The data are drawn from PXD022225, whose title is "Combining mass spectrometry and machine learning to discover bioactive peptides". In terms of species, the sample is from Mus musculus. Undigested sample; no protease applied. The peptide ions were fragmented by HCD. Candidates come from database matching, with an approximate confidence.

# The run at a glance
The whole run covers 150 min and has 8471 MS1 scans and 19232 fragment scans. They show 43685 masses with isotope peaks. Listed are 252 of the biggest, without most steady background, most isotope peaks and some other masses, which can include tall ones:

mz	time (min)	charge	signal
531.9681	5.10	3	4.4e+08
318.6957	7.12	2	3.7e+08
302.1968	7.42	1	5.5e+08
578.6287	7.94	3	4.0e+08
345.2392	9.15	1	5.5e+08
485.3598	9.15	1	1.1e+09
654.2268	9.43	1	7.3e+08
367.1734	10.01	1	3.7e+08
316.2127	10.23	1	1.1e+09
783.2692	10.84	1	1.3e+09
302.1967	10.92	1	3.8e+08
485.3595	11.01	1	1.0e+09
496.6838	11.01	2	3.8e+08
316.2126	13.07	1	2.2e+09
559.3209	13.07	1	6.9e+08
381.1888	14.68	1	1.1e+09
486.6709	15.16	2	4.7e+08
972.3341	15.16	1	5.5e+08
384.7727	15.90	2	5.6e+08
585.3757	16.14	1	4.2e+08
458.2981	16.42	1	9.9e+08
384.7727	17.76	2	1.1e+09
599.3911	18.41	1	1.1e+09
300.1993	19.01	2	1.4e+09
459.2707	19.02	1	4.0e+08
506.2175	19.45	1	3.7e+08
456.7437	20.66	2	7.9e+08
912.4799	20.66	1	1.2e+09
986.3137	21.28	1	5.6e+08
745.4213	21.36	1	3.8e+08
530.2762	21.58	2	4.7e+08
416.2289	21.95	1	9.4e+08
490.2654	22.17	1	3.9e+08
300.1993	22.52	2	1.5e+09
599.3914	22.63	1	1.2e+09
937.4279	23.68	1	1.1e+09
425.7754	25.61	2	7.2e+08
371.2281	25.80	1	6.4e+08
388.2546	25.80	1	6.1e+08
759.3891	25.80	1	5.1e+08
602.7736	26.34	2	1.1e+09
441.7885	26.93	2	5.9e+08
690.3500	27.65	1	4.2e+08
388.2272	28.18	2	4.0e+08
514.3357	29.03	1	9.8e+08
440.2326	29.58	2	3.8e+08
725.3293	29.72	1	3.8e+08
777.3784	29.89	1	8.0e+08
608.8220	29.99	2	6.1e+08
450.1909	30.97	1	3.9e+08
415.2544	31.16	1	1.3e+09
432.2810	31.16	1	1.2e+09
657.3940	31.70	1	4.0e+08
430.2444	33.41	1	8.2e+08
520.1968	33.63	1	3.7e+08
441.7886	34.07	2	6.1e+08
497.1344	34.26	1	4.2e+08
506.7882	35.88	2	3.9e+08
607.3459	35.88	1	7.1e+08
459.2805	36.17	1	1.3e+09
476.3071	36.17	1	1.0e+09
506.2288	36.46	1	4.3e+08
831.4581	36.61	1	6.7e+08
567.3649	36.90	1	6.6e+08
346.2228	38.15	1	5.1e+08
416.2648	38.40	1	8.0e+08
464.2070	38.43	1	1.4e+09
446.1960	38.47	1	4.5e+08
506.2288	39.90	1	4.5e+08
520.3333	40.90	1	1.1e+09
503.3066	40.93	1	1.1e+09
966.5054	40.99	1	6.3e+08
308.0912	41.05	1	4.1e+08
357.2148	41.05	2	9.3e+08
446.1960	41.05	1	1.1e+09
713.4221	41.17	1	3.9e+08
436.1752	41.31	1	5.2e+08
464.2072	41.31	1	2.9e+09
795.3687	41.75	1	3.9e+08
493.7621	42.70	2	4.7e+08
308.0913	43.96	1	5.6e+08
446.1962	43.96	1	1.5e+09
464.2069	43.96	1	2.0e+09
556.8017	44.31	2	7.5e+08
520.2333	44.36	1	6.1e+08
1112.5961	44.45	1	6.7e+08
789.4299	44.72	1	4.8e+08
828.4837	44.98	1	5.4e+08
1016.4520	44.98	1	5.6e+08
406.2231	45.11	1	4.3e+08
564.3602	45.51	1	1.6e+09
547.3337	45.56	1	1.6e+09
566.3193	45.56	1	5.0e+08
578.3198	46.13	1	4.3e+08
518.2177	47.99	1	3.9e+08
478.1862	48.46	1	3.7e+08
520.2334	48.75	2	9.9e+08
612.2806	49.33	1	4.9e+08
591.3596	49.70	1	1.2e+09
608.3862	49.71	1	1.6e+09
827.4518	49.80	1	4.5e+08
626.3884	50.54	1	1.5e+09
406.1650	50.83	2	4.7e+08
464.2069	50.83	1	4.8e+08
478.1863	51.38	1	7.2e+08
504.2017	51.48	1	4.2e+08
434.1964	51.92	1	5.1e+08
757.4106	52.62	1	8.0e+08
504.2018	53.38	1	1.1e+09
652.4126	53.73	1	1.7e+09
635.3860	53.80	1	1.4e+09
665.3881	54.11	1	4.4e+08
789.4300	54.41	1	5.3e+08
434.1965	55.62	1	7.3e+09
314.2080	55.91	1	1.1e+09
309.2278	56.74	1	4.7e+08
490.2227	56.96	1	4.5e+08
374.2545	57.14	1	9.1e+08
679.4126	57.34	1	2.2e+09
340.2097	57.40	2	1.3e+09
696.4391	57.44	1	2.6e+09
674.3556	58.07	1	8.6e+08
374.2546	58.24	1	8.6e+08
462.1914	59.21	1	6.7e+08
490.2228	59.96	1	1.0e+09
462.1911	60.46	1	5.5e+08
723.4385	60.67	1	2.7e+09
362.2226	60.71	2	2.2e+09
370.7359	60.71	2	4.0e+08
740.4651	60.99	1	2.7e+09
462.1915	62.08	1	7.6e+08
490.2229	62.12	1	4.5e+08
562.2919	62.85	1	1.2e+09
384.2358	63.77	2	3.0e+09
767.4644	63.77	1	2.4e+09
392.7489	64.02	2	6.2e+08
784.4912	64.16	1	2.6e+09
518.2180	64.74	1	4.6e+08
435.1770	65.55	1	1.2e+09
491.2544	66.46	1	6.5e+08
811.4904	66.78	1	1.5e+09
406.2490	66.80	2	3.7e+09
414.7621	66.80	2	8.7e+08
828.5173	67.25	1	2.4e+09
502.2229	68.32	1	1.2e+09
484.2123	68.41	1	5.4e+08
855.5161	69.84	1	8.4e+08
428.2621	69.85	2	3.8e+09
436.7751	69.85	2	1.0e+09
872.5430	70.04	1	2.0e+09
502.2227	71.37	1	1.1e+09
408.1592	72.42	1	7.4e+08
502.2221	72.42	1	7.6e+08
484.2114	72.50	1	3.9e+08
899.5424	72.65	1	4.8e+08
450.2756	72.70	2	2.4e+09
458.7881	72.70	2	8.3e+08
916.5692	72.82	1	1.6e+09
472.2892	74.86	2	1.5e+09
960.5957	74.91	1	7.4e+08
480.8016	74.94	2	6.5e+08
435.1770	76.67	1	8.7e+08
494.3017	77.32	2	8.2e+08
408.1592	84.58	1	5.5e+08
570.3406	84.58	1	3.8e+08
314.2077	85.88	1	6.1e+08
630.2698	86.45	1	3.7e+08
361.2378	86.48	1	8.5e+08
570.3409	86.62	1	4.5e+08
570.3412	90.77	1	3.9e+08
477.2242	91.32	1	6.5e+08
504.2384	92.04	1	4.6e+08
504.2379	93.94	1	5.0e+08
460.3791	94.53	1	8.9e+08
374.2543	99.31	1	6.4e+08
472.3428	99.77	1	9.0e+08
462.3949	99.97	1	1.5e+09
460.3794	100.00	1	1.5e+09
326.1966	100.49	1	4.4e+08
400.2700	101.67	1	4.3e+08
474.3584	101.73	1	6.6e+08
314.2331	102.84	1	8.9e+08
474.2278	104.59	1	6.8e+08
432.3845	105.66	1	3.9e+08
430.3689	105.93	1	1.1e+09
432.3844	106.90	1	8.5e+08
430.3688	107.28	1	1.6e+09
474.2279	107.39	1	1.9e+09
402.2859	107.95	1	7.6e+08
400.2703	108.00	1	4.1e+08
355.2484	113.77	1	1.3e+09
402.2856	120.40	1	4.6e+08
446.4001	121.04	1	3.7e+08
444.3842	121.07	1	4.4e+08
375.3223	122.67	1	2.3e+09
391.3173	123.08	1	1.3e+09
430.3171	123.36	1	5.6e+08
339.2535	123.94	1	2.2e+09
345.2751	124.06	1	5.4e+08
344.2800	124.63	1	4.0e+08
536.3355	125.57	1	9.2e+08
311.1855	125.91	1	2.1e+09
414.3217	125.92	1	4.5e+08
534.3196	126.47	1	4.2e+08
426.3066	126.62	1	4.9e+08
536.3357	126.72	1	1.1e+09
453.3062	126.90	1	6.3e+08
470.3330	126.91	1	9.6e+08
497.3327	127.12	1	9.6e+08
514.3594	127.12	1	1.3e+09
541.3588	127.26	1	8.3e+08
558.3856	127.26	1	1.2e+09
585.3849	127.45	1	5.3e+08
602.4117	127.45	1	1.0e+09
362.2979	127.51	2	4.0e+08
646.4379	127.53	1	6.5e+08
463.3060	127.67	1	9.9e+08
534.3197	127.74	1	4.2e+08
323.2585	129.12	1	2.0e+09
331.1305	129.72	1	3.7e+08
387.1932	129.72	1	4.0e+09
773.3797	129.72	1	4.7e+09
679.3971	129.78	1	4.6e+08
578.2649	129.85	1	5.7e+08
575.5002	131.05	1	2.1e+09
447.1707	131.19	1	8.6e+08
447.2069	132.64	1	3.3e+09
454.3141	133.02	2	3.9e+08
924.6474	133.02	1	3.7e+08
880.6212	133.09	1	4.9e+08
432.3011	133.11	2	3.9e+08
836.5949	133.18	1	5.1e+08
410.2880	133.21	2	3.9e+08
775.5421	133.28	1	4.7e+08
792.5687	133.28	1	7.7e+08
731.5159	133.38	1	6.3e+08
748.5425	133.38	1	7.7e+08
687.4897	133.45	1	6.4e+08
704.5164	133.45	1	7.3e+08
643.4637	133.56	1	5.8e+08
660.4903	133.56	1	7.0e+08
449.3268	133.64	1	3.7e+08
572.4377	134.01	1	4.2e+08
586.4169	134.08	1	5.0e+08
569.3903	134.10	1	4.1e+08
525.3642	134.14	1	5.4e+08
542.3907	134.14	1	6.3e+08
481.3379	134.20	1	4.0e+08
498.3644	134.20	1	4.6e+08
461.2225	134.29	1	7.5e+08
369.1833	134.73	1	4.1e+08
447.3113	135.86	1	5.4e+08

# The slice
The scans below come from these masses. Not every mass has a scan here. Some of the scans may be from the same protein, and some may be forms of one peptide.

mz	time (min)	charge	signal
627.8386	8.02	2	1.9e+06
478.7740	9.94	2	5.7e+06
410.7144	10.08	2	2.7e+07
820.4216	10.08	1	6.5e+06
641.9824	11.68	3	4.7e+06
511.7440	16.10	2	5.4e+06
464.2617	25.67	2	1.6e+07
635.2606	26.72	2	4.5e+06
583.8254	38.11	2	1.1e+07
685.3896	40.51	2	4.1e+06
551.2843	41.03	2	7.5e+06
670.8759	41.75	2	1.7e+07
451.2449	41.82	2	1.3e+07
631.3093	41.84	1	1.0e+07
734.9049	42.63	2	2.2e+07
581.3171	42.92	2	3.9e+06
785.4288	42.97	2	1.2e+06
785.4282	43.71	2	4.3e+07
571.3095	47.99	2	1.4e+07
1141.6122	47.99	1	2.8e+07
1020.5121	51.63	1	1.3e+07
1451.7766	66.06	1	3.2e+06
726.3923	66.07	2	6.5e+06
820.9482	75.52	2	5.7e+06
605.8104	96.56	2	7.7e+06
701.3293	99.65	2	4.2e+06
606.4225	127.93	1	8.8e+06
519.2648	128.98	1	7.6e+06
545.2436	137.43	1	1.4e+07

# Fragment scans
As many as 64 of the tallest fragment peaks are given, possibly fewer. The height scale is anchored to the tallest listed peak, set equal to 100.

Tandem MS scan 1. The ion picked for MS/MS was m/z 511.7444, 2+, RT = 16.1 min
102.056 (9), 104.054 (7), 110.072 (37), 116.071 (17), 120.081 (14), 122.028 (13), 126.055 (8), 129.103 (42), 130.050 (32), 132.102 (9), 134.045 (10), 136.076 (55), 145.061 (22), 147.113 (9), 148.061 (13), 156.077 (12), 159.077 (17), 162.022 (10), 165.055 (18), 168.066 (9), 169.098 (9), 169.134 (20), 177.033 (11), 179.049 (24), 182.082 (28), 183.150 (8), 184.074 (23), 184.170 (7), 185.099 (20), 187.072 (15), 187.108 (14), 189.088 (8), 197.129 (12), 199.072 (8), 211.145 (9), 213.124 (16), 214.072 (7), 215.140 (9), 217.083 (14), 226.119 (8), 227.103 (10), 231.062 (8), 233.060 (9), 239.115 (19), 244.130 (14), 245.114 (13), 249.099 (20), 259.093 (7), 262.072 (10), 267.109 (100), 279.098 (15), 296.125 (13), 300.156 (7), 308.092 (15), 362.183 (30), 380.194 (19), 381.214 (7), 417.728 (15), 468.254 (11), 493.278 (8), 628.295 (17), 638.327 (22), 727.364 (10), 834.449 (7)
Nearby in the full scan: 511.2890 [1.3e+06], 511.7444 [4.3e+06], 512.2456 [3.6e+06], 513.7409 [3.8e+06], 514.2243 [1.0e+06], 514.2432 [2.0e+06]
Peptide: KDPETGVNY (99%)
Protein: Peroxisomal coenzyme A diphosphatase NUDT7 (Nudt7, Q99P30)
Peaks accounted for:
immonium Y 136.08
y1 182.08
b6 628.30
y2-NH3 279.10
b2 244.13
y2 296.13
b2-NH3 227.10
b7 727.36
immonium E 102.06
b2-H2O 226.12

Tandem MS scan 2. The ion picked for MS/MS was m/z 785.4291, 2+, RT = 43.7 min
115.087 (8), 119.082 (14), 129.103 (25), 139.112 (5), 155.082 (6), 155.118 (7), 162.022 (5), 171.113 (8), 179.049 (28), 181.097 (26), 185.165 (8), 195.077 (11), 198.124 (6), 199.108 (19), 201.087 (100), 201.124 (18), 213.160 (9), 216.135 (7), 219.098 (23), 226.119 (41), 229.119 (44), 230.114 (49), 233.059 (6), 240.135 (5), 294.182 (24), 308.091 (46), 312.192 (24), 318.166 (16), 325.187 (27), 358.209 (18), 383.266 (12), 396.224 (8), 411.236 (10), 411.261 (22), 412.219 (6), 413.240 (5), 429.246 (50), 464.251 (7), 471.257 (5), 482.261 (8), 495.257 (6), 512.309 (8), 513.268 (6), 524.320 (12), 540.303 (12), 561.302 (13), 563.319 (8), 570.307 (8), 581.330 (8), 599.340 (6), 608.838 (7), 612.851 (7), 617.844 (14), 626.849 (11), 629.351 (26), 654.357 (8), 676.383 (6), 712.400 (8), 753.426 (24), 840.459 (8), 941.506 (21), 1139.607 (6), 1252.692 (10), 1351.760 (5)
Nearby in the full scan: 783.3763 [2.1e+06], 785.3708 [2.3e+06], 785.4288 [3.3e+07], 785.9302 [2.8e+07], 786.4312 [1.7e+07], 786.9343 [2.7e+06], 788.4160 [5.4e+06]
Peptide: TQKAPQVSTPTLVEA (99%)
Protein: Albumin (Alb, P07724)
Peaks accounted for:
y2-H2O 201.09
b4 429.25
b2 230.11
internal VE 229.12
internal PQ 226.12
internal PQV 325.19
internal TP-H2O 181.10
y6 629.35
internal PTL 312.19
b7 753.43
internal PTL-H2O 294.18
y2 219.10
internal PTLV 411.26
b9 941.51
internal TP 199.11
internal VE-CO 201.12
b3 358.21
y3 318.17
b12-H2O 2+ 617.84
b11-H2O 2+ 561.30
internal PTLVE 540.30
b12 2+ 626.85
b4-H2O 411.24
b12 1252.69
internal LV 213.16
b6 654.36
internal LV-CO 185.17
b8 840.46
internal APQV 396.22
internal TP-CO 171.11
b11 2+ 570.31
internal PQVST 513.27
b4-NH3 412.22
b11 1139.61
b13 2+ 676.38
internal PQ-CO 198.12
y4-H2O 413.24
b13 1351.76
b9 2+ 471.26

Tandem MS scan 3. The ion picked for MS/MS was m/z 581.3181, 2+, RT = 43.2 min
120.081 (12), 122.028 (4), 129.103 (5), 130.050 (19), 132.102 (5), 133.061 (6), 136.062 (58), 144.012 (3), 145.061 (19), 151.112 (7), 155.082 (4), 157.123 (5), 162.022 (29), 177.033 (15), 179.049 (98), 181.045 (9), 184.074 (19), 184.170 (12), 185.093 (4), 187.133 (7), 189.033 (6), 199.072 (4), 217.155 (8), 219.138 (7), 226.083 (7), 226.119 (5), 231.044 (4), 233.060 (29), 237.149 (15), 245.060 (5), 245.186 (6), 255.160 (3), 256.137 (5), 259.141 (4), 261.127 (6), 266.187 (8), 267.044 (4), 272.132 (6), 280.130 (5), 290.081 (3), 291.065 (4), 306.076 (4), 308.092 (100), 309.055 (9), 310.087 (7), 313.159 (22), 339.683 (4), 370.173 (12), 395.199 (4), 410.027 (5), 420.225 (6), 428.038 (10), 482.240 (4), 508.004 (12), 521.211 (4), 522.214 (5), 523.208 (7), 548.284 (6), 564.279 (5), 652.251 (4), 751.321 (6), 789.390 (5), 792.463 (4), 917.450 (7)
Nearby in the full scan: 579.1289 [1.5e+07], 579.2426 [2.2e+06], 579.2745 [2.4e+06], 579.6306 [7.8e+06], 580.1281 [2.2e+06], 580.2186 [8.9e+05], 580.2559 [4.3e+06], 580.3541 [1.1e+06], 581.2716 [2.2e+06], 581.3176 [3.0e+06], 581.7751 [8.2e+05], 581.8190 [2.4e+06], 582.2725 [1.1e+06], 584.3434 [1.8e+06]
Peptide: SPGQPPPQQLL (90%)
Protein: Protein CASC3 (Casc3, Q8K3W3)
Peaks accounted for:
b4 370.17
b9 917.45
y2 245.19
b8 789.39
b6 564.28
y1 132.10
y7 792.46
b2 185.09

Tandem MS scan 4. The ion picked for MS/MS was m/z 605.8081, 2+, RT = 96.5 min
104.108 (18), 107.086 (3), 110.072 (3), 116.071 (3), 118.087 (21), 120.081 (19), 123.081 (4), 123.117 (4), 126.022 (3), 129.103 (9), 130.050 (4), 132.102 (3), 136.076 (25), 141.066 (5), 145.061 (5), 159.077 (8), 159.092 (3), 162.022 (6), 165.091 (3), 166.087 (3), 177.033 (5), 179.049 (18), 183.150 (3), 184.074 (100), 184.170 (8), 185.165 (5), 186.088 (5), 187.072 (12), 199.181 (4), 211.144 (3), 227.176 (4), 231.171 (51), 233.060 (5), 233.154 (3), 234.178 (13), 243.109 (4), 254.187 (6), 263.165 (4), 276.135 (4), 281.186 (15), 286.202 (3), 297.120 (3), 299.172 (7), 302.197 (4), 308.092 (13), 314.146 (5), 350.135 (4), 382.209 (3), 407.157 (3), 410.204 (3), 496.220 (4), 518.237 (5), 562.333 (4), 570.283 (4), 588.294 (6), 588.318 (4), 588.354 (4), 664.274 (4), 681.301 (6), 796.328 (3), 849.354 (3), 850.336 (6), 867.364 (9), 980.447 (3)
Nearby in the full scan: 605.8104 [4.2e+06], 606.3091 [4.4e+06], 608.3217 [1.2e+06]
Peptide: GEYGFQNAILV (50%); alternatively GEYGFQNALIV (50%)
I/L variants: identical fragment masses.
Protein: Albumin (Alb, P07724)
Peaks accounted for, assuming the first:
y2 231.17
immonium Y 136.08
y1 118.09
immonium F 120.08
b2 187.07
b8 867.36
a2 159.08
internal NAI 299.17
b8-NH3 850.34
internal QNA 314.15
b6-H2O 664.27
b3 350.14
internal YGFQ 496.22
b7 796.33
b4 407.16
b9 980.45
b8-H2O 849.35

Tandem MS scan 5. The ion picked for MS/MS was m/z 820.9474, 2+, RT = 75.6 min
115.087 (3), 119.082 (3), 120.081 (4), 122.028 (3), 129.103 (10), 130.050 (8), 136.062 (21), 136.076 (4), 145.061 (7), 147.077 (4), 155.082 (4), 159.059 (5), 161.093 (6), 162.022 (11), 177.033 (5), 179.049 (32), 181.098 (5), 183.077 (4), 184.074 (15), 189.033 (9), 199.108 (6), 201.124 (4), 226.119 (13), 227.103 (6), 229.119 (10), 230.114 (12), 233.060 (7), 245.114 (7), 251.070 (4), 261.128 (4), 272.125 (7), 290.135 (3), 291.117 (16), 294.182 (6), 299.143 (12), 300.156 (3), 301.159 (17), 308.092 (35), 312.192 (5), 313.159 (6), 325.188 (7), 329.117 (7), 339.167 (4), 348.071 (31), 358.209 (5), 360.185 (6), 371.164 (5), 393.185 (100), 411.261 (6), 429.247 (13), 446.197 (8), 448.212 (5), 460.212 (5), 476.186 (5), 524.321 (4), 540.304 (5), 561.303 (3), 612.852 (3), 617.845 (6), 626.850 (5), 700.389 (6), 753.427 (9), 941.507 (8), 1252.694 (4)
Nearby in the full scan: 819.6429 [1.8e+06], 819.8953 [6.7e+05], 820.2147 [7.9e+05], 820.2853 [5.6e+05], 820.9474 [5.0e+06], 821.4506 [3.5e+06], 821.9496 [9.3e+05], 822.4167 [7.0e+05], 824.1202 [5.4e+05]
Relative to scan 2, this peptide measures about 71.04 Da heavier. Shared peaks include scan 2's b2, b3, b4, b7, b9, b12 and b12 2+. Moved by the same mass: that scan's y2 to 290.14 (y3 here), y6 to 700.39 (y7 here).
Peptide: TQKAPQVSTPTLVEAA (90%)
Protein: Albumin (Alb, P07724)
Peaks accounted for:
b4 429.25
b2 230.11
b7 753.43
b9 941.51
y3-H2O 272.13
b12-H2O 2+ 617.85
y7 700.39
y2 161.09
b12 2+ 626.85
b3 358.21
b12 1252.69
b11-H2O 2+ 561.30
y3 290.14

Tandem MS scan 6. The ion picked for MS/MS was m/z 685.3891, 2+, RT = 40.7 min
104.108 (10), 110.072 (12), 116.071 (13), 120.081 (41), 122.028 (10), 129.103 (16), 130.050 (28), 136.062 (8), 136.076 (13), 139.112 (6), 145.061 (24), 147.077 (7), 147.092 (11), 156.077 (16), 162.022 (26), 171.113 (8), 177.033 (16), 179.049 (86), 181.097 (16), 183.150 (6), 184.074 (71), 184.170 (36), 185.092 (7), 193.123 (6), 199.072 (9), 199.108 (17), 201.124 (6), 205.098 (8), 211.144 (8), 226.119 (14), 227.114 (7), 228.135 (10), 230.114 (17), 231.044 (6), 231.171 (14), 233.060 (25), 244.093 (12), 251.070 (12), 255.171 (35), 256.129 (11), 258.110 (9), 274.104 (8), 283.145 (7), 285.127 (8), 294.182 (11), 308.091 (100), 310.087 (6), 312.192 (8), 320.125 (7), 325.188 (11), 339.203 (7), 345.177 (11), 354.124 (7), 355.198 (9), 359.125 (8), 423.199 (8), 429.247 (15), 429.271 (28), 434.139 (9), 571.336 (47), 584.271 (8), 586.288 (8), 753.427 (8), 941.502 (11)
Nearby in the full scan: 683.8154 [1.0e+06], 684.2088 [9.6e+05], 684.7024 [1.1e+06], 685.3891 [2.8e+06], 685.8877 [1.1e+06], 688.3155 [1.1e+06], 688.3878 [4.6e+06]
Relative to scan 2, this peptide measures about 200.08 Da lighter. Shared peaks include scan 2's b2, b4, b7 and b9. Shifted by that mass: scan 2's y6 to 429.27 (y4 here).
Peptide: TQKAPQVSTPTLV (90%)
Protein: Albumin (Alb, P07724)
Peaks accounted for:
y4 429.27
b2 230.11
b4 429.25
y2 231.17
b9 941.50
b7 753.43

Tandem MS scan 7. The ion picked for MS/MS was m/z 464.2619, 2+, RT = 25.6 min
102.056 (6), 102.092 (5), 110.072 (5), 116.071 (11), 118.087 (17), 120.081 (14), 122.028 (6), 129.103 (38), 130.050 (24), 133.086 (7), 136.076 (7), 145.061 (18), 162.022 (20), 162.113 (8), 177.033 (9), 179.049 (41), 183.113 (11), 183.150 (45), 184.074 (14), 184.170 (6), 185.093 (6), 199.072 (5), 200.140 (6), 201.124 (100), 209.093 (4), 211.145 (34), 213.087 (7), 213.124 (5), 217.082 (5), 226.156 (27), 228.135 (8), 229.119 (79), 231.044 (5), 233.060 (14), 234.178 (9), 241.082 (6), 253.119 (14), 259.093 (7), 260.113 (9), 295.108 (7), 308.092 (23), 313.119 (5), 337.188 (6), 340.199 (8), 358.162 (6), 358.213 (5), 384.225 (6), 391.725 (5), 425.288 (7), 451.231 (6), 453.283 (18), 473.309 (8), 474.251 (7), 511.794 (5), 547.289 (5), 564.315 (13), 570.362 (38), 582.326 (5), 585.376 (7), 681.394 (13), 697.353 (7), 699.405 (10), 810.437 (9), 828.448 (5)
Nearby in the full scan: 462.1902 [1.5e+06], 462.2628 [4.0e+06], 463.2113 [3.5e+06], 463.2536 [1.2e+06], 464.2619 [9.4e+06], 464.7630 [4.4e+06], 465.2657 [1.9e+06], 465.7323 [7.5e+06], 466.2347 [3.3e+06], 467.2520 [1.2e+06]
Peptide: VEEPKNLV (99%)
Protein: Albumin (Alb, P07724)
Peaks accounted for:
a2 201.12
b2 229.12
y5 570.36
internal PKNL 453.28
y1 118.09
y6-H2O 681.39
y6 699.41
b7 810.44
y4 473.31
internal PKN 340.20
b6 697.35
immonium E 102.06
b3 358.16
y7 828.45

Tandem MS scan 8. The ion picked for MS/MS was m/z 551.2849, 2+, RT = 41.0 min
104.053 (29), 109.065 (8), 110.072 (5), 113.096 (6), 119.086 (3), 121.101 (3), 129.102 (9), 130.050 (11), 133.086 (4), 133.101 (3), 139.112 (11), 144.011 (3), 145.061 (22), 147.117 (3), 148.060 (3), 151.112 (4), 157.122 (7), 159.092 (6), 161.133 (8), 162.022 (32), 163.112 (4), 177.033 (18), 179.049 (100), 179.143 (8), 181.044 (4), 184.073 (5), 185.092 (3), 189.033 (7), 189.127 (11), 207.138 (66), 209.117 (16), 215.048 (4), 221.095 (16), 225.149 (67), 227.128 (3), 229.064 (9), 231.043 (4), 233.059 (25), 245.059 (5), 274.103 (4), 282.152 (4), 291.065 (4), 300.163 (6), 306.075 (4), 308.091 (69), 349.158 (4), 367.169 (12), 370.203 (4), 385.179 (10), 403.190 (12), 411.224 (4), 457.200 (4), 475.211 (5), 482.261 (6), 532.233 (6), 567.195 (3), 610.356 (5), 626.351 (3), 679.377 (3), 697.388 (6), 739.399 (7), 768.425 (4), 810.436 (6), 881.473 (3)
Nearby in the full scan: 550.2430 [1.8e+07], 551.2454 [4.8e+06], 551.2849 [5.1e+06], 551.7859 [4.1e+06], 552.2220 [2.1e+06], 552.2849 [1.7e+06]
Peptide: [+42.0106]-AASKPIEAAMA (65%); alternatively another sequence or form (35%)
Protein: Mitochondrial import receptor subunit TOM70 (Tomm70, Q9CZW5), if the peptide is right
Peaks accounted for:
immonium M 104.05
y2 221.10
b7 739.40
b8 810.44
b6 610.36
b7 2+ 370.20
b2 185.09
b9 881.47

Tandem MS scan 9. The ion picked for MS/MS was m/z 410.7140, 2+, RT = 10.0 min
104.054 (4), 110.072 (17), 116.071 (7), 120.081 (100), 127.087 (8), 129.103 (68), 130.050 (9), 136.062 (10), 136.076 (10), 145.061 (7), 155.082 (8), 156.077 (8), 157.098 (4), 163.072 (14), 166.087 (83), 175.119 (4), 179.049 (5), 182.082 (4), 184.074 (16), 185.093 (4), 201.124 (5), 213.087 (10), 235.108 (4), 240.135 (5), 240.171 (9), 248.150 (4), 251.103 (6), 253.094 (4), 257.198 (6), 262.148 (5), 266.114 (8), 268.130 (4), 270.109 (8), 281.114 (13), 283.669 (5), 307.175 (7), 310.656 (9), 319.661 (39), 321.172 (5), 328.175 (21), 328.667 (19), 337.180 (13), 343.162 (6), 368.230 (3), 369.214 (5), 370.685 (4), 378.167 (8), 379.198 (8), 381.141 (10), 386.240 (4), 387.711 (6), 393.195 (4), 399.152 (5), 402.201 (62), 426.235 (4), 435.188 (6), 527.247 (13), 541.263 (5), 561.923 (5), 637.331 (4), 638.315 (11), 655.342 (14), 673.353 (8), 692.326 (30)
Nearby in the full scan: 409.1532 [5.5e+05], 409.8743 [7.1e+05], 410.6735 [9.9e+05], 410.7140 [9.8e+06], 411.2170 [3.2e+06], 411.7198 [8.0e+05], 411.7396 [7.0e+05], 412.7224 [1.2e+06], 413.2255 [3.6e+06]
Peptide: KKEGPDF (90%)
Peaks accounted for:
immonium F 120.08
y1 166.09
parent-NH3 2+ 402.20
b6-NH3 2+ 319.66
y6 692.33
b6 2+ 328.18
b6 655.34
y2 281.11
b6-NH3 638.32
internal PD 213.09
b2-NH3 240.17
y3 378.17
internal GPD 270.11
internal GP-CO 127.09
internal GP 155.08
y4 435.19
b2 257.20
internal EGPD 399.15
b3-NH3 369.21
b5-NH3 2+ 262.15
b4-NH3 426.24
b6-H2O 637.33
b3 386.24
internal PD-CO 185.09
b3-H2O 368.23

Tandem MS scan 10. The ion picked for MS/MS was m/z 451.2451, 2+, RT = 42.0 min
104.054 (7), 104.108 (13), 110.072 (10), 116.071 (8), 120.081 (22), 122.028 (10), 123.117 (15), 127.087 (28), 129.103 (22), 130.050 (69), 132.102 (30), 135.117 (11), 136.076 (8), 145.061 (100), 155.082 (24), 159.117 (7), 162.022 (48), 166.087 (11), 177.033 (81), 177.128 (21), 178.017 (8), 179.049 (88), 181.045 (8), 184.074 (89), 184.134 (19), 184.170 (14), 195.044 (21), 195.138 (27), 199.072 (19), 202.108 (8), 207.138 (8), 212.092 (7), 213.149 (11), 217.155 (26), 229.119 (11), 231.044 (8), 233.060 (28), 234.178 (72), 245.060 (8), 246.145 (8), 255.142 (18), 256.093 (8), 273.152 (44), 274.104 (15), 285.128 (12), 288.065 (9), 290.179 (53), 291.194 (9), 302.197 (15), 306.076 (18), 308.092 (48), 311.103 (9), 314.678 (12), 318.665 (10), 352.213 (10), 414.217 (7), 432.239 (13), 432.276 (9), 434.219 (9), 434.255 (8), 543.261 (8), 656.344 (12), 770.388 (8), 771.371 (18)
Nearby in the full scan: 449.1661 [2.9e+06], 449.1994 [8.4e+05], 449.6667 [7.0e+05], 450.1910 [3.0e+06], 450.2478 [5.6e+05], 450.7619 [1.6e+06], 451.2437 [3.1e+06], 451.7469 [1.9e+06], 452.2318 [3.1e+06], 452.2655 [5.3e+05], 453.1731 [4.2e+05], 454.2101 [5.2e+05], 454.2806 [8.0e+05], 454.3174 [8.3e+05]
Peptide: GPMKEINL (90%)
Protein: Fibronectin (Fn1, P11276)
Peaks accounted for:
y1 132.10
a2 127.09
b2 155.08
b6 656.34
y2-NH3 229.12
y2 246.15
b5 543.26
b7 770.39
immonium M 104.05
b4 414.22

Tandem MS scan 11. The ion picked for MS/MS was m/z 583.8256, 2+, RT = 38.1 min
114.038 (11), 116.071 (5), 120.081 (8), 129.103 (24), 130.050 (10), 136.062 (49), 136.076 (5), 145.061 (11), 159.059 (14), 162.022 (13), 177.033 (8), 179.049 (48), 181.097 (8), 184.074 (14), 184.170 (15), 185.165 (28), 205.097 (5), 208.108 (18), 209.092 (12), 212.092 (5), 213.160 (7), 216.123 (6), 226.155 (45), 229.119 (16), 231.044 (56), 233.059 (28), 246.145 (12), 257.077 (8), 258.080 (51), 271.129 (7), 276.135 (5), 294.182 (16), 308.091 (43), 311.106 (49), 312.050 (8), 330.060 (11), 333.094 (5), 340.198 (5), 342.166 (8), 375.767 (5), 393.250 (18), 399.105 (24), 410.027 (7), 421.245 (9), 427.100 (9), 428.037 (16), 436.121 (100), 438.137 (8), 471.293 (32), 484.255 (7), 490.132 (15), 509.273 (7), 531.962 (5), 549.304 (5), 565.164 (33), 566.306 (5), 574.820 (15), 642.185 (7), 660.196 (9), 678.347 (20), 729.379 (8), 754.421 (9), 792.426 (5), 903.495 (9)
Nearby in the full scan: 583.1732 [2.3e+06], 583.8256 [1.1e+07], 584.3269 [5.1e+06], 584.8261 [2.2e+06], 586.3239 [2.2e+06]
Peptide: QPLVEEPKNL (90%)
Protein: Albumin (Alb, P07724)
Peaks accounted for:
y4 471.29
b6-H2O 678.35
b2-H2O 208.11
y2-NH3 229.12
parent-H2O 2+ 574.82
b2-NH3 209.09
y2 246.15
b8-H2O 903.50
b4-NH3 421.25
y6 729.38
b9-H2O 2+ 509.27
b5-H2O 549.30

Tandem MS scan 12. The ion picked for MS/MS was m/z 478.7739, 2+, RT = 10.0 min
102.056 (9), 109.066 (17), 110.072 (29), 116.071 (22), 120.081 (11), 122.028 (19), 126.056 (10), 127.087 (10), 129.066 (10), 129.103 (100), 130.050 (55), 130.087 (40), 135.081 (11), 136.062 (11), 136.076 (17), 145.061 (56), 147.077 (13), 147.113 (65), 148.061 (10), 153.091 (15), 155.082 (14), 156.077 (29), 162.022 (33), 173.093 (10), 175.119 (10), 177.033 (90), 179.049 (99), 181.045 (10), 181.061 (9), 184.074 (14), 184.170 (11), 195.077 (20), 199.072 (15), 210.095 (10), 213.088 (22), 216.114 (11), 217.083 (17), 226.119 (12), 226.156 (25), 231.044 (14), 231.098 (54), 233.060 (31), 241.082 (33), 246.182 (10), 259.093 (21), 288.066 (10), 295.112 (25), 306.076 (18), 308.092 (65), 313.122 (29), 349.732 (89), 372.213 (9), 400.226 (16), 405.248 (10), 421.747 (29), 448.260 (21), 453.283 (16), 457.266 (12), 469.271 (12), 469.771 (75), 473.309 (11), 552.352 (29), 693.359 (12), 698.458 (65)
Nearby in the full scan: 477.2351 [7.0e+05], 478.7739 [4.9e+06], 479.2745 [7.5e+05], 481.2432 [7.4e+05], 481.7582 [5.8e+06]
Peptide: EEPKNLVK (95%)
Protein: Albumin (Alb, P07724)
Peaks accounted for:
y1-H2O 129.10
y6 2+ 349.73
parent-H2O 2+ 469.77
y6 698.46
y1 147.11
a2 231.10
y1-NH3 130.09
b2-H2O 241.08
internal PKNLV 552.35
b2 259.09
internal PKNL 453.28
b6-H2O 693.36
y4 473.31
y7-H2O 2+ 405.25
y2 246.18
a1 102.06

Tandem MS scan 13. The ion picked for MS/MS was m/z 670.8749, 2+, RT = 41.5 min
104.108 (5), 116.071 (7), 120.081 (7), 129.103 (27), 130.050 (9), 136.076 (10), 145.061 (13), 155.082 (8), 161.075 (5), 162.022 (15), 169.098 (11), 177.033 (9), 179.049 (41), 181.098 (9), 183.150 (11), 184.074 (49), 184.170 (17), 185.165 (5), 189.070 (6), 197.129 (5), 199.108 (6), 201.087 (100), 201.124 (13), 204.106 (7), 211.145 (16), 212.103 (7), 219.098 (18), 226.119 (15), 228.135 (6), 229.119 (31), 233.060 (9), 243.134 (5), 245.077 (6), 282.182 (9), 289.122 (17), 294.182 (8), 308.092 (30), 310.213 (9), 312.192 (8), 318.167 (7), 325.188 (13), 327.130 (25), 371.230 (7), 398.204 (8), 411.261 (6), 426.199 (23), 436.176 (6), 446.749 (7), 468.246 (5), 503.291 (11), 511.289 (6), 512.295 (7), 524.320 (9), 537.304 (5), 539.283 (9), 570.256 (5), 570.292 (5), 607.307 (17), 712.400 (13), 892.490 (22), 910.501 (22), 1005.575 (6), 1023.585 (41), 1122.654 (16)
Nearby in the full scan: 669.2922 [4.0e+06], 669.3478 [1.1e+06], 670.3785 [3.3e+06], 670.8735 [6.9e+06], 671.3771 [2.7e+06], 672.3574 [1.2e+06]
Relative to scan 2, the neutral mass is about 229.11 Da lighter. The peaks in common include scan 2's y2 and y3. Moved by the same mass, divided by the ion's charge: that scan's b7 to 524.32 (b5 here), b9 to 712.40 (b7 here), b11 to 910.50 (b9 here), b12 to 1023.59 (b10 here), b12 2+ to 512.30 (b10 2+ here).
Peptide: KAPQVSTPTLVEA (90%)
Protein: Albumin (Alb, P07724)
Peaks accounted for:
y2-H2O 201.09
b10 1023.59
b9 910.50
b9-H2O 892.49
y2 219.10
b11 1122.65
b7 712.40
internal PQV 325.19
b10-H2O 2+ 503.29
b5 524.32
internal PTL-H2O 294.18
internal PTL 312.19
b9-H2O 2+ 446.75
y3 318.17
b10 2+ 512.30
b10-H2O 1005.58
internal PTLV 411.26

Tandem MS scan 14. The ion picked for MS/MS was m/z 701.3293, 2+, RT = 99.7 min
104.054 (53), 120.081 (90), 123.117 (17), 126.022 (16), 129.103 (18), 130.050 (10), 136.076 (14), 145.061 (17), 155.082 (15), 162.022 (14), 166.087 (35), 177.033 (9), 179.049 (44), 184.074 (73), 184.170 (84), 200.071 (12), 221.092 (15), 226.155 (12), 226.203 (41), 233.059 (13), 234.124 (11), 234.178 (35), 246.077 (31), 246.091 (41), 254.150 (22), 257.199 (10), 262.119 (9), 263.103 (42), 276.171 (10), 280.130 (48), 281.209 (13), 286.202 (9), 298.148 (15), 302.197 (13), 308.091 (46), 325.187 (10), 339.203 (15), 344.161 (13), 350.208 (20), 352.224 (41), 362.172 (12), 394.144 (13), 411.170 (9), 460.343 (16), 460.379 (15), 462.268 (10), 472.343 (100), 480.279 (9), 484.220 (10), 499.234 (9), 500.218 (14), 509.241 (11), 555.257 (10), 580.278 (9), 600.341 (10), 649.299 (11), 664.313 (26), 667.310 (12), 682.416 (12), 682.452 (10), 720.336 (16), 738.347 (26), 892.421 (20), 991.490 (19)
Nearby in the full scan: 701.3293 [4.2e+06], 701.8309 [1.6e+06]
Peptide: APTYFSAPGVMNF (99%)
Protein: Protein CASC3 (Casc3, Q8K3W3)
Peaks accounted for:
immonium F 120.08
immonium M 104.05
y2 280.13
y2-NH3 263.10
y1 166.09
b7 738.35
y6 664.31
internal PGV 254.15
b9 892.42
b10 991.49
b7-H2O 720.34
immonium Y 136.08
internal PTY-H2O 344.16
y3-NH3 394.14
b6 667.31
internal PTY 362.17
internal PTYF 509.24
b6-H2O 649.30
internal APGV 325.19
internal PGVMN 499.23
y3 411.17
b5 580.28
y2-H2O 262.12

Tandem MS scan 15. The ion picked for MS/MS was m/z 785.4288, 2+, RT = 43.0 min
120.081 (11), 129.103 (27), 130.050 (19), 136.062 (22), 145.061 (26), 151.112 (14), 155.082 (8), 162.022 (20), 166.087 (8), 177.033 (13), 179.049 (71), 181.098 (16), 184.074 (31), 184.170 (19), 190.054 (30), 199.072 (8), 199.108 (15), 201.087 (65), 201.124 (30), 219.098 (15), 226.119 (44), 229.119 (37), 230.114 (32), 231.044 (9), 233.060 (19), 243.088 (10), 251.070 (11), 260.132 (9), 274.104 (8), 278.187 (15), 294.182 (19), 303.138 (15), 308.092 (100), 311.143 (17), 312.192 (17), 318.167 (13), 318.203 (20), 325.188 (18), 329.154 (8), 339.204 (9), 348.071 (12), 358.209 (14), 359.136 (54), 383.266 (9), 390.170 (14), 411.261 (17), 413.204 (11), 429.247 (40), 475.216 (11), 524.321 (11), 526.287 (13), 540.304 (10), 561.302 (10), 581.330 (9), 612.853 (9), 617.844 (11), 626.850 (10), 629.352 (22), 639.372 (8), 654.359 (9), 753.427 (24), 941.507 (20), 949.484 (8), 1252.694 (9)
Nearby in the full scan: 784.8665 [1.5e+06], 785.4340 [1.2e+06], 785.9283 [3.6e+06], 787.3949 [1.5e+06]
The same precursor as scan 2. Shared peaks include scan 2's b6, b7, b9, b12, b12 2+, y2, y3 and y6.
Peptide: TQKAPQVSTPTLVEA (99%)
Protein: Albumin (Alb, P07724)
Peaks accounted for:
y2-H2O 201.09
b4 429.25
b2 230.11
b7 753.43
y6 629.35
b9 941.51
internal PTL-H2O 294.18
internal PQV 325.19
internal PTL 312.19
internal PTLV 411.26
y2 219.10
b3 358.21
y3 318.17
b12-H2O 2+ 617.84
internal PTLVE 540.30
b11-H2O 2+ 561.30
b12 2+ 626.85
b12 1252.69
b6 654.36

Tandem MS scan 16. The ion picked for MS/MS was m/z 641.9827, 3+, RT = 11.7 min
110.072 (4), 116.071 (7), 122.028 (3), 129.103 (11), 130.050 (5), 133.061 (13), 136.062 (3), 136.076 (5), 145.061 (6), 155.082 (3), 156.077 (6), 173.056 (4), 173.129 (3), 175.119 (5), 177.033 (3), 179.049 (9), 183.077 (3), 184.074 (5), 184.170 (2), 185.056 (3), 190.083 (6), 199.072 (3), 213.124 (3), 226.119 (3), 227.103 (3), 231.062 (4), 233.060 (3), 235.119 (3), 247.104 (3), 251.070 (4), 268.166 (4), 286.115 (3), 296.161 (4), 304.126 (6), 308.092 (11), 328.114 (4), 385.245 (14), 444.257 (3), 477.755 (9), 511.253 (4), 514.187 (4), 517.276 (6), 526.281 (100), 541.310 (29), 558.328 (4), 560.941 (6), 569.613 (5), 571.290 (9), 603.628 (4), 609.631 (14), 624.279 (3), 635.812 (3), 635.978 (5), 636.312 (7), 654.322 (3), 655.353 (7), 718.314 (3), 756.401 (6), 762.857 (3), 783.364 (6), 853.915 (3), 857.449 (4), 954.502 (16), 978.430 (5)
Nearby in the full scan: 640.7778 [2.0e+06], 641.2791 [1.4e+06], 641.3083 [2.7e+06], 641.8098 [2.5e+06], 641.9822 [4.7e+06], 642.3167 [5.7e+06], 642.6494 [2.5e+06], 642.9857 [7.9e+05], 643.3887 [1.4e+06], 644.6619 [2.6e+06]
Peptide: [+42.0106]-SAPRAEEQPSRSGERQP (90%)
Protein: Solute carrier family 15 member 3 (Slc15a3, Q8BPX9)
Peaks accounted for:
y10 2+ 571.29
parent-NH3 3+ 636.31
y1 116.07
b7 783.36
parent-H2O 3+ 635.98
b1 130.05
y2-NH3 227.10
y15-NH3 2+ 853.92
y2-H2O 226.12
b6 654.32
b2-H2O 183.08
y11 2+ 635.81
b14 2+ 762.86
Probably mixed in: DDPPTTNPPTAR, 2+, precursor 641.31. Ions: y1 175.12, b2 231.06, b3 328.11, y4 444.26, y5 541.31, y6 655.35, y7 756.40, y8 857.45, y9 954.50

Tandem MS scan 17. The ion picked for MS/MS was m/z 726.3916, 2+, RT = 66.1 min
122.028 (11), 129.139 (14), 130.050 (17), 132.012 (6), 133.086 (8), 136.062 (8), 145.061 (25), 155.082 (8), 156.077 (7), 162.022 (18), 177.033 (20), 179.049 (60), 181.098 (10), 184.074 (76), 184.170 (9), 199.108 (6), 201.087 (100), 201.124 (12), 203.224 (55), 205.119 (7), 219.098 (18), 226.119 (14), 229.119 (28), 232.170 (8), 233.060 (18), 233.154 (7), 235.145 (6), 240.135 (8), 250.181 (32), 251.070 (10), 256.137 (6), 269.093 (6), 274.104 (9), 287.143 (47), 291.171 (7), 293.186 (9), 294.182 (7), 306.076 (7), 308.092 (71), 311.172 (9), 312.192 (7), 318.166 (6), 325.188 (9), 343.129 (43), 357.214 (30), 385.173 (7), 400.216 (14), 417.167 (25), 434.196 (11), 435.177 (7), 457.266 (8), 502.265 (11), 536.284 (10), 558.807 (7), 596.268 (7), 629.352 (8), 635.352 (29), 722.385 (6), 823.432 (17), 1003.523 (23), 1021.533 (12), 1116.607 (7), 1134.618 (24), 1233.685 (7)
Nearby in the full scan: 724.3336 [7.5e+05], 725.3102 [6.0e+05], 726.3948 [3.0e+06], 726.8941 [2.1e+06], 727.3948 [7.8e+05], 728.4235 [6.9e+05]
Compared with scan 13, the neutral mass is about 111.03 Da heavier. Shared peaks include that scan's y2 and y3. Shifted by that mass: scan 13's b5 to 635.35 (b6 here), b7 to 823.43 (b8 here), b9 to 1021.53 (b10 here), b10 to 1134.62 (b11 here), b11 to 1233.69 (b12 here).
Peptide: [-17.0265]-QKAPQVSTPTLVEA (99%)
Protein: Albumin (Alb, P07724)
Peaks accounted for:
y2-H2O 201.09
b6 635.35
b11 1134.62
b10-H2O 1003.52
y2 219.10
b8 823.43
b10 1021.53
b10-H2O 2+ 502.27
b5 536.28
b3 311.17
internal PQV 325.19
y6 629.35
b2 240.14
internal PTL 312.19
b11-H2O 1116.61
b12 1233.69
internal PTL-H2O 294.18
b11-H2O 2+ 558.81
y3 318.17
b7 722.39

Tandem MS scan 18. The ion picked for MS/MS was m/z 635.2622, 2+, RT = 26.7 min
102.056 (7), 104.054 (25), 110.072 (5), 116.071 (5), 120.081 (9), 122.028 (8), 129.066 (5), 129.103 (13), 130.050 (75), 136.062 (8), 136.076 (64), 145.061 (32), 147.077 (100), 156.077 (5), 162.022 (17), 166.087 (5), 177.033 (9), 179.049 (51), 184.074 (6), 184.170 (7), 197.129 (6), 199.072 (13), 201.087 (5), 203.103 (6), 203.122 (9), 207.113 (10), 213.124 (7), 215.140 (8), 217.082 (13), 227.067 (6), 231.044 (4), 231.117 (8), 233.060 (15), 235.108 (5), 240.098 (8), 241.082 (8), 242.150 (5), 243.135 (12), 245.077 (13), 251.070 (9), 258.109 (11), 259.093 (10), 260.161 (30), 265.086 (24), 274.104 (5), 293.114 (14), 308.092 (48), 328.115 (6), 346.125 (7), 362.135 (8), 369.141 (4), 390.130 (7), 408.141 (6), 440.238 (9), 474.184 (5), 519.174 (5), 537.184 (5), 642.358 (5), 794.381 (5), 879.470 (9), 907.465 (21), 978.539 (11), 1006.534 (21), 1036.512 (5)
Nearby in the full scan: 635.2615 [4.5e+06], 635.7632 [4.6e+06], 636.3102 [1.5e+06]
Peptide: EDYESEEQLQ (99%)
Protein: Ubiquinone biosynthesis protein COQ9, mitochondrial (Coq9, Q8K1Z0)
Peaks accounted for:
y1 147.08
y1-NH3 130.05
immonium Y 136.08
y2 260.16
a2 217.08
b2 245.08
y2-NH3 243.14
b3-H2O 390.13
a1 102.06
internal ESE 346.13
b3 408.14
internal ESE-H2O 328.12
b2-H2O 227.07
b4-H2O 519.17
internal SEEQ 474.18
b4 537.18
y1-H2O 129.07
y2-H2O 242.15

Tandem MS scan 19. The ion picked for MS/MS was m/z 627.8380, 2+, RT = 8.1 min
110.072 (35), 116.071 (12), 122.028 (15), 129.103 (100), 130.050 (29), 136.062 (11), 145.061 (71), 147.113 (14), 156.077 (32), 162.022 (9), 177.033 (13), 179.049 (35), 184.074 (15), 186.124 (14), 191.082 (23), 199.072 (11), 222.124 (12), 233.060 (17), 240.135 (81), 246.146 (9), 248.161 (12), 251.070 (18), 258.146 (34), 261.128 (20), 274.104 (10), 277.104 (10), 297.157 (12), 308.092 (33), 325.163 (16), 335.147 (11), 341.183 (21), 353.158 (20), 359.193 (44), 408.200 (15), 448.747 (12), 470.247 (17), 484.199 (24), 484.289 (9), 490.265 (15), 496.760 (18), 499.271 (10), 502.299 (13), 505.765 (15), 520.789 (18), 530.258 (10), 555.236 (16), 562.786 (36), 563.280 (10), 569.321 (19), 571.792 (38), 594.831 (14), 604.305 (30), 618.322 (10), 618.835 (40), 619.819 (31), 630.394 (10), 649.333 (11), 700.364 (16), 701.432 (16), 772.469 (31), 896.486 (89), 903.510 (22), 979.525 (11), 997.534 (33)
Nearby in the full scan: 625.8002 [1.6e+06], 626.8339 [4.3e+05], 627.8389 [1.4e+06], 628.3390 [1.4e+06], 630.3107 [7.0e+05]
Peptide: EKTPVSEHVTK (99%)
Protein: Albumin (Alb, P07724)
Peaks accounted for:
y1-H2O 129.10
y8 896.49
b2-H2O 240.14
b3 359.19
parent-H2O 2+ 618.84
immonium H 110.07
b2 258.15
y9 997.53
b3-H2O 341.18
y6 700.36
y9-H2O 2+ 490.27
y1 147.11
y8 2+ 448.75
y2 248.16
y9-H2O 979.53
internal PVSEHV 649.33
y9 2+ 499.27
y4 484.29

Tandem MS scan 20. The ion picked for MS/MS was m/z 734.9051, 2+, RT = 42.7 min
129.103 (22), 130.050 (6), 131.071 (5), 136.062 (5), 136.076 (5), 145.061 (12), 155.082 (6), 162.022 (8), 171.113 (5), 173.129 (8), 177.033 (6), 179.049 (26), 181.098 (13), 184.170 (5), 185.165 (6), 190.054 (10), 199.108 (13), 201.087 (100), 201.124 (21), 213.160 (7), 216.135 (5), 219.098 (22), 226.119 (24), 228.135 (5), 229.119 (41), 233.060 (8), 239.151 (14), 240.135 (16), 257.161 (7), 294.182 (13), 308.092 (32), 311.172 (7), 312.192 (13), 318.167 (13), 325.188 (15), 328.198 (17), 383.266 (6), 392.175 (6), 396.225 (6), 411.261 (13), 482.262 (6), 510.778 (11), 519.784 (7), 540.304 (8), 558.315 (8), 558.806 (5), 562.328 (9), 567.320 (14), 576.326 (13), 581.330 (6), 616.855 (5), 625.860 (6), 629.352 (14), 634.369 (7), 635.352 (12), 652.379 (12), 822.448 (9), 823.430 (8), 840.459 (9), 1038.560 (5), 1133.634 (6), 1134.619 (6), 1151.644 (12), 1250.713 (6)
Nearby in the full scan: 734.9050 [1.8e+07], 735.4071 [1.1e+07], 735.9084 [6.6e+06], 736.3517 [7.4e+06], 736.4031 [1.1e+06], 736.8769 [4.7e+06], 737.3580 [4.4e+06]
Against scan 17, this peptide measures about 17.03 Da heavier. Shared peaks include that scan's y2, y3 and y6. Moved by the same mass: scan 17's b2 to 257.16, b3 to 328.20, b6 to 652.38, b8 to 840.46, b10 to 1038.56.
Peptide: QKAPQVSTPTLVEA (99%)
Protein: Albumin (Alb, P07724)
Peaks accounted for:
y2-H2O 201.09
internal VE 229.12
internal PQ 226.12
y2 219.10
internal VE-CO 201.12
b3 328.20
b2-NH3 240.14
internal PQV 325.19
b2-H2O 239.15
b11-H2O 2+ 567.32
y6 629.35
internal TP-H2O 181.10
internal PTLV 411.26
internal PTL 312.19
internal TP 199.11
internal PTL-H2O 294.18
b11 2+ 576.33
y3 318.17
b6-NH3 635.35
b11 1151.64
b6 652.38
b10-H2O 2+ 510.78
b8 840.46
b8-H2O 822.45
b8-NH3 823.43
internal PTLVE 540.30
b6-H2O 634.37
b2 257.16
b3-NH3 311.17
internal LV 213.16
b10 2+ 519.78
internal LV-CO 185.17
b12 2+ 625.86
b12 1250.71
internal APQV 396.23
b11-NH3 1134.62
b11-H2O 1133.63
internal TP-CO 171.11
b10 1038.56
b12-H2O 2+ 616.86
internal QV 228.14

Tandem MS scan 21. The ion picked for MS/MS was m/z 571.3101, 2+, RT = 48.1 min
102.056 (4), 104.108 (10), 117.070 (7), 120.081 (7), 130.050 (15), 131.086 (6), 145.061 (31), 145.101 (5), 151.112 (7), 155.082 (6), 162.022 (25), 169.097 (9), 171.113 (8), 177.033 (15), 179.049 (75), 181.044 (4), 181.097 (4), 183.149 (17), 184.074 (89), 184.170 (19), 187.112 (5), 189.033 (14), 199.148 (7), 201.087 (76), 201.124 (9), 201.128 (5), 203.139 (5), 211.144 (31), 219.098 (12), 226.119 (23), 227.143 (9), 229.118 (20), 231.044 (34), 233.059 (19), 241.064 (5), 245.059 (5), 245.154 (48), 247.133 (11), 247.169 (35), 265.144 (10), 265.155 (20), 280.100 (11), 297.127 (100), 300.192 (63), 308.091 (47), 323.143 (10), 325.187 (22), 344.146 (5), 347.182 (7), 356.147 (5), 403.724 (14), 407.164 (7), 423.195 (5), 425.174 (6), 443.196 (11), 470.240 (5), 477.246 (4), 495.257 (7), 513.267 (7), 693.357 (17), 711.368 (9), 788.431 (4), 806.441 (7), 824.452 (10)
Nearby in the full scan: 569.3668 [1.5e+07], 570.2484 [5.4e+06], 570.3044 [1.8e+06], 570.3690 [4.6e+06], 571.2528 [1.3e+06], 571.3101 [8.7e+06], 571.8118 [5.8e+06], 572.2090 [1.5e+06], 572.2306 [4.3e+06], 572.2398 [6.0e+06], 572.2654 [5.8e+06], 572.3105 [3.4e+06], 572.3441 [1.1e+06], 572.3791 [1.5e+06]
Compared with scan 13, this peptide measures about 199.13 Da lighter. The peaks in common include that scan's y2. Shifted by that mass: that scan's b5 to 325.19 (b3 here), b7 to 513.27 (b5 here), b9 to 711.37 (b7 here), b10 to 824.45 (b8 here).
Peptide: PQVSTPTLVEA (99%)
Protein: Albumin (Alb, P07724)
Peaks accounted for:
y2-H2O 201.09
b2 226.12
b3 325.19
b7-H2O 693.36
y2 219.10
b8 824.45
b7 711.37
b5 513.27
b5-H2O 495.26
b8-H2O 806.44
immonium E 102.06

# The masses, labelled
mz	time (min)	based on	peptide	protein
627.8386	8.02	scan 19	EKTPVSEHVTK	Alb
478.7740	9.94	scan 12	EEPKNLVK	Alb
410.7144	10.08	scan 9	KKEGPDF	-
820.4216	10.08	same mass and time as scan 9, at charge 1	KKEGPDF	-
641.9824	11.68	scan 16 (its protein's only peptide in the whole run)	[+42.0106]-SAPRAEEQPSRSGERQP	Slc15a3 (rests on one peptide)
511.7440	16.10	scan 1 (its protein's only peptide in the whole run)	KDPETGVNY	Nudt7 (rests on one peptide)
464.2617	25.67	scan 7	VEEPKNLV	Alb
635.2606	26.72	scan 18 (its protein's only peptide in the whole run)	EDYESEEQLQ	Coq9 (rests on one peptide)
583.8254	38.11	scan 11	QPLVEEPKNL	Alb
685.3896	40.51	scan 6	TQKAPQVSTPTLV	Alb
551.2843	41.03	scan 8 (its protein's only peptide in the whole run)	[+42.0106]-AASKPIEAAMA (uncertain)	Tomm70, if the peptide is right (rests on one peptide)
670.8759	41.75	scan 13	KAPQVSTPTLVEA	Alb
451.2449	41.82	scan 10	GPMKEINL	Fn1
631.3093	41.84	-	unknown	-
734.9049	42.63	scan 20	QKAPQVSTPTLVEA	Alb
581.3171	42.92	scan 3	SPGQPPPQQLL	Casc3
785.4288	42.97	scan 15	TQKAPQVSTPTLVEA	Alb
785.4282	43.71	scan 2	TQKAPQVSTPTLVEA	Alb
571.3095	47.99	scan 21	PQVSTPTLVEA	Alb
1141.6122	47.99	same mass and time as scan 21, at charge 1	PQVSTPTLVEA	Alb
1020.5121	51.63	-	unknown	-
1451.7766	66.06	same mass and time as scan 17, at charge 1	[-17.0265]-QKAPQVSTPTLVEA	Alb
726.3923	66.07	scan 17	[-17.0265]-QKAPQVSTPTLVEA	Alb
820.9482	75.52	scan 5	TQKAPQVSTPTLVEAA	Alb
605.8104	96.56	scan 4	GEYGFQNAILV (I or L uncertain)	Alb
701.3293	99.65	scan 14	APTYFSAPGVMNF	Casc3
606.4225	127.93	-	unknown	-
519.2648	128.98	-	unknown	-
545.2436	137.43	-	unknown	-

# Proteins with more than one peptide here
- Scans 2, 4, 5, 6, 7, 11, 12, 13, 15, 17, 19, 20 and 21: 11 peptides of Albumin (Alb, P07724). These scans cover residues 402-413, 423-433, 436-451 and 489-499 of its 608 residues.
- Scans 3 and 14: 2 peptides of Protein CASC3 (Casc3, Q8K3W3). These scans cover residues 602-625 of its 698 residues.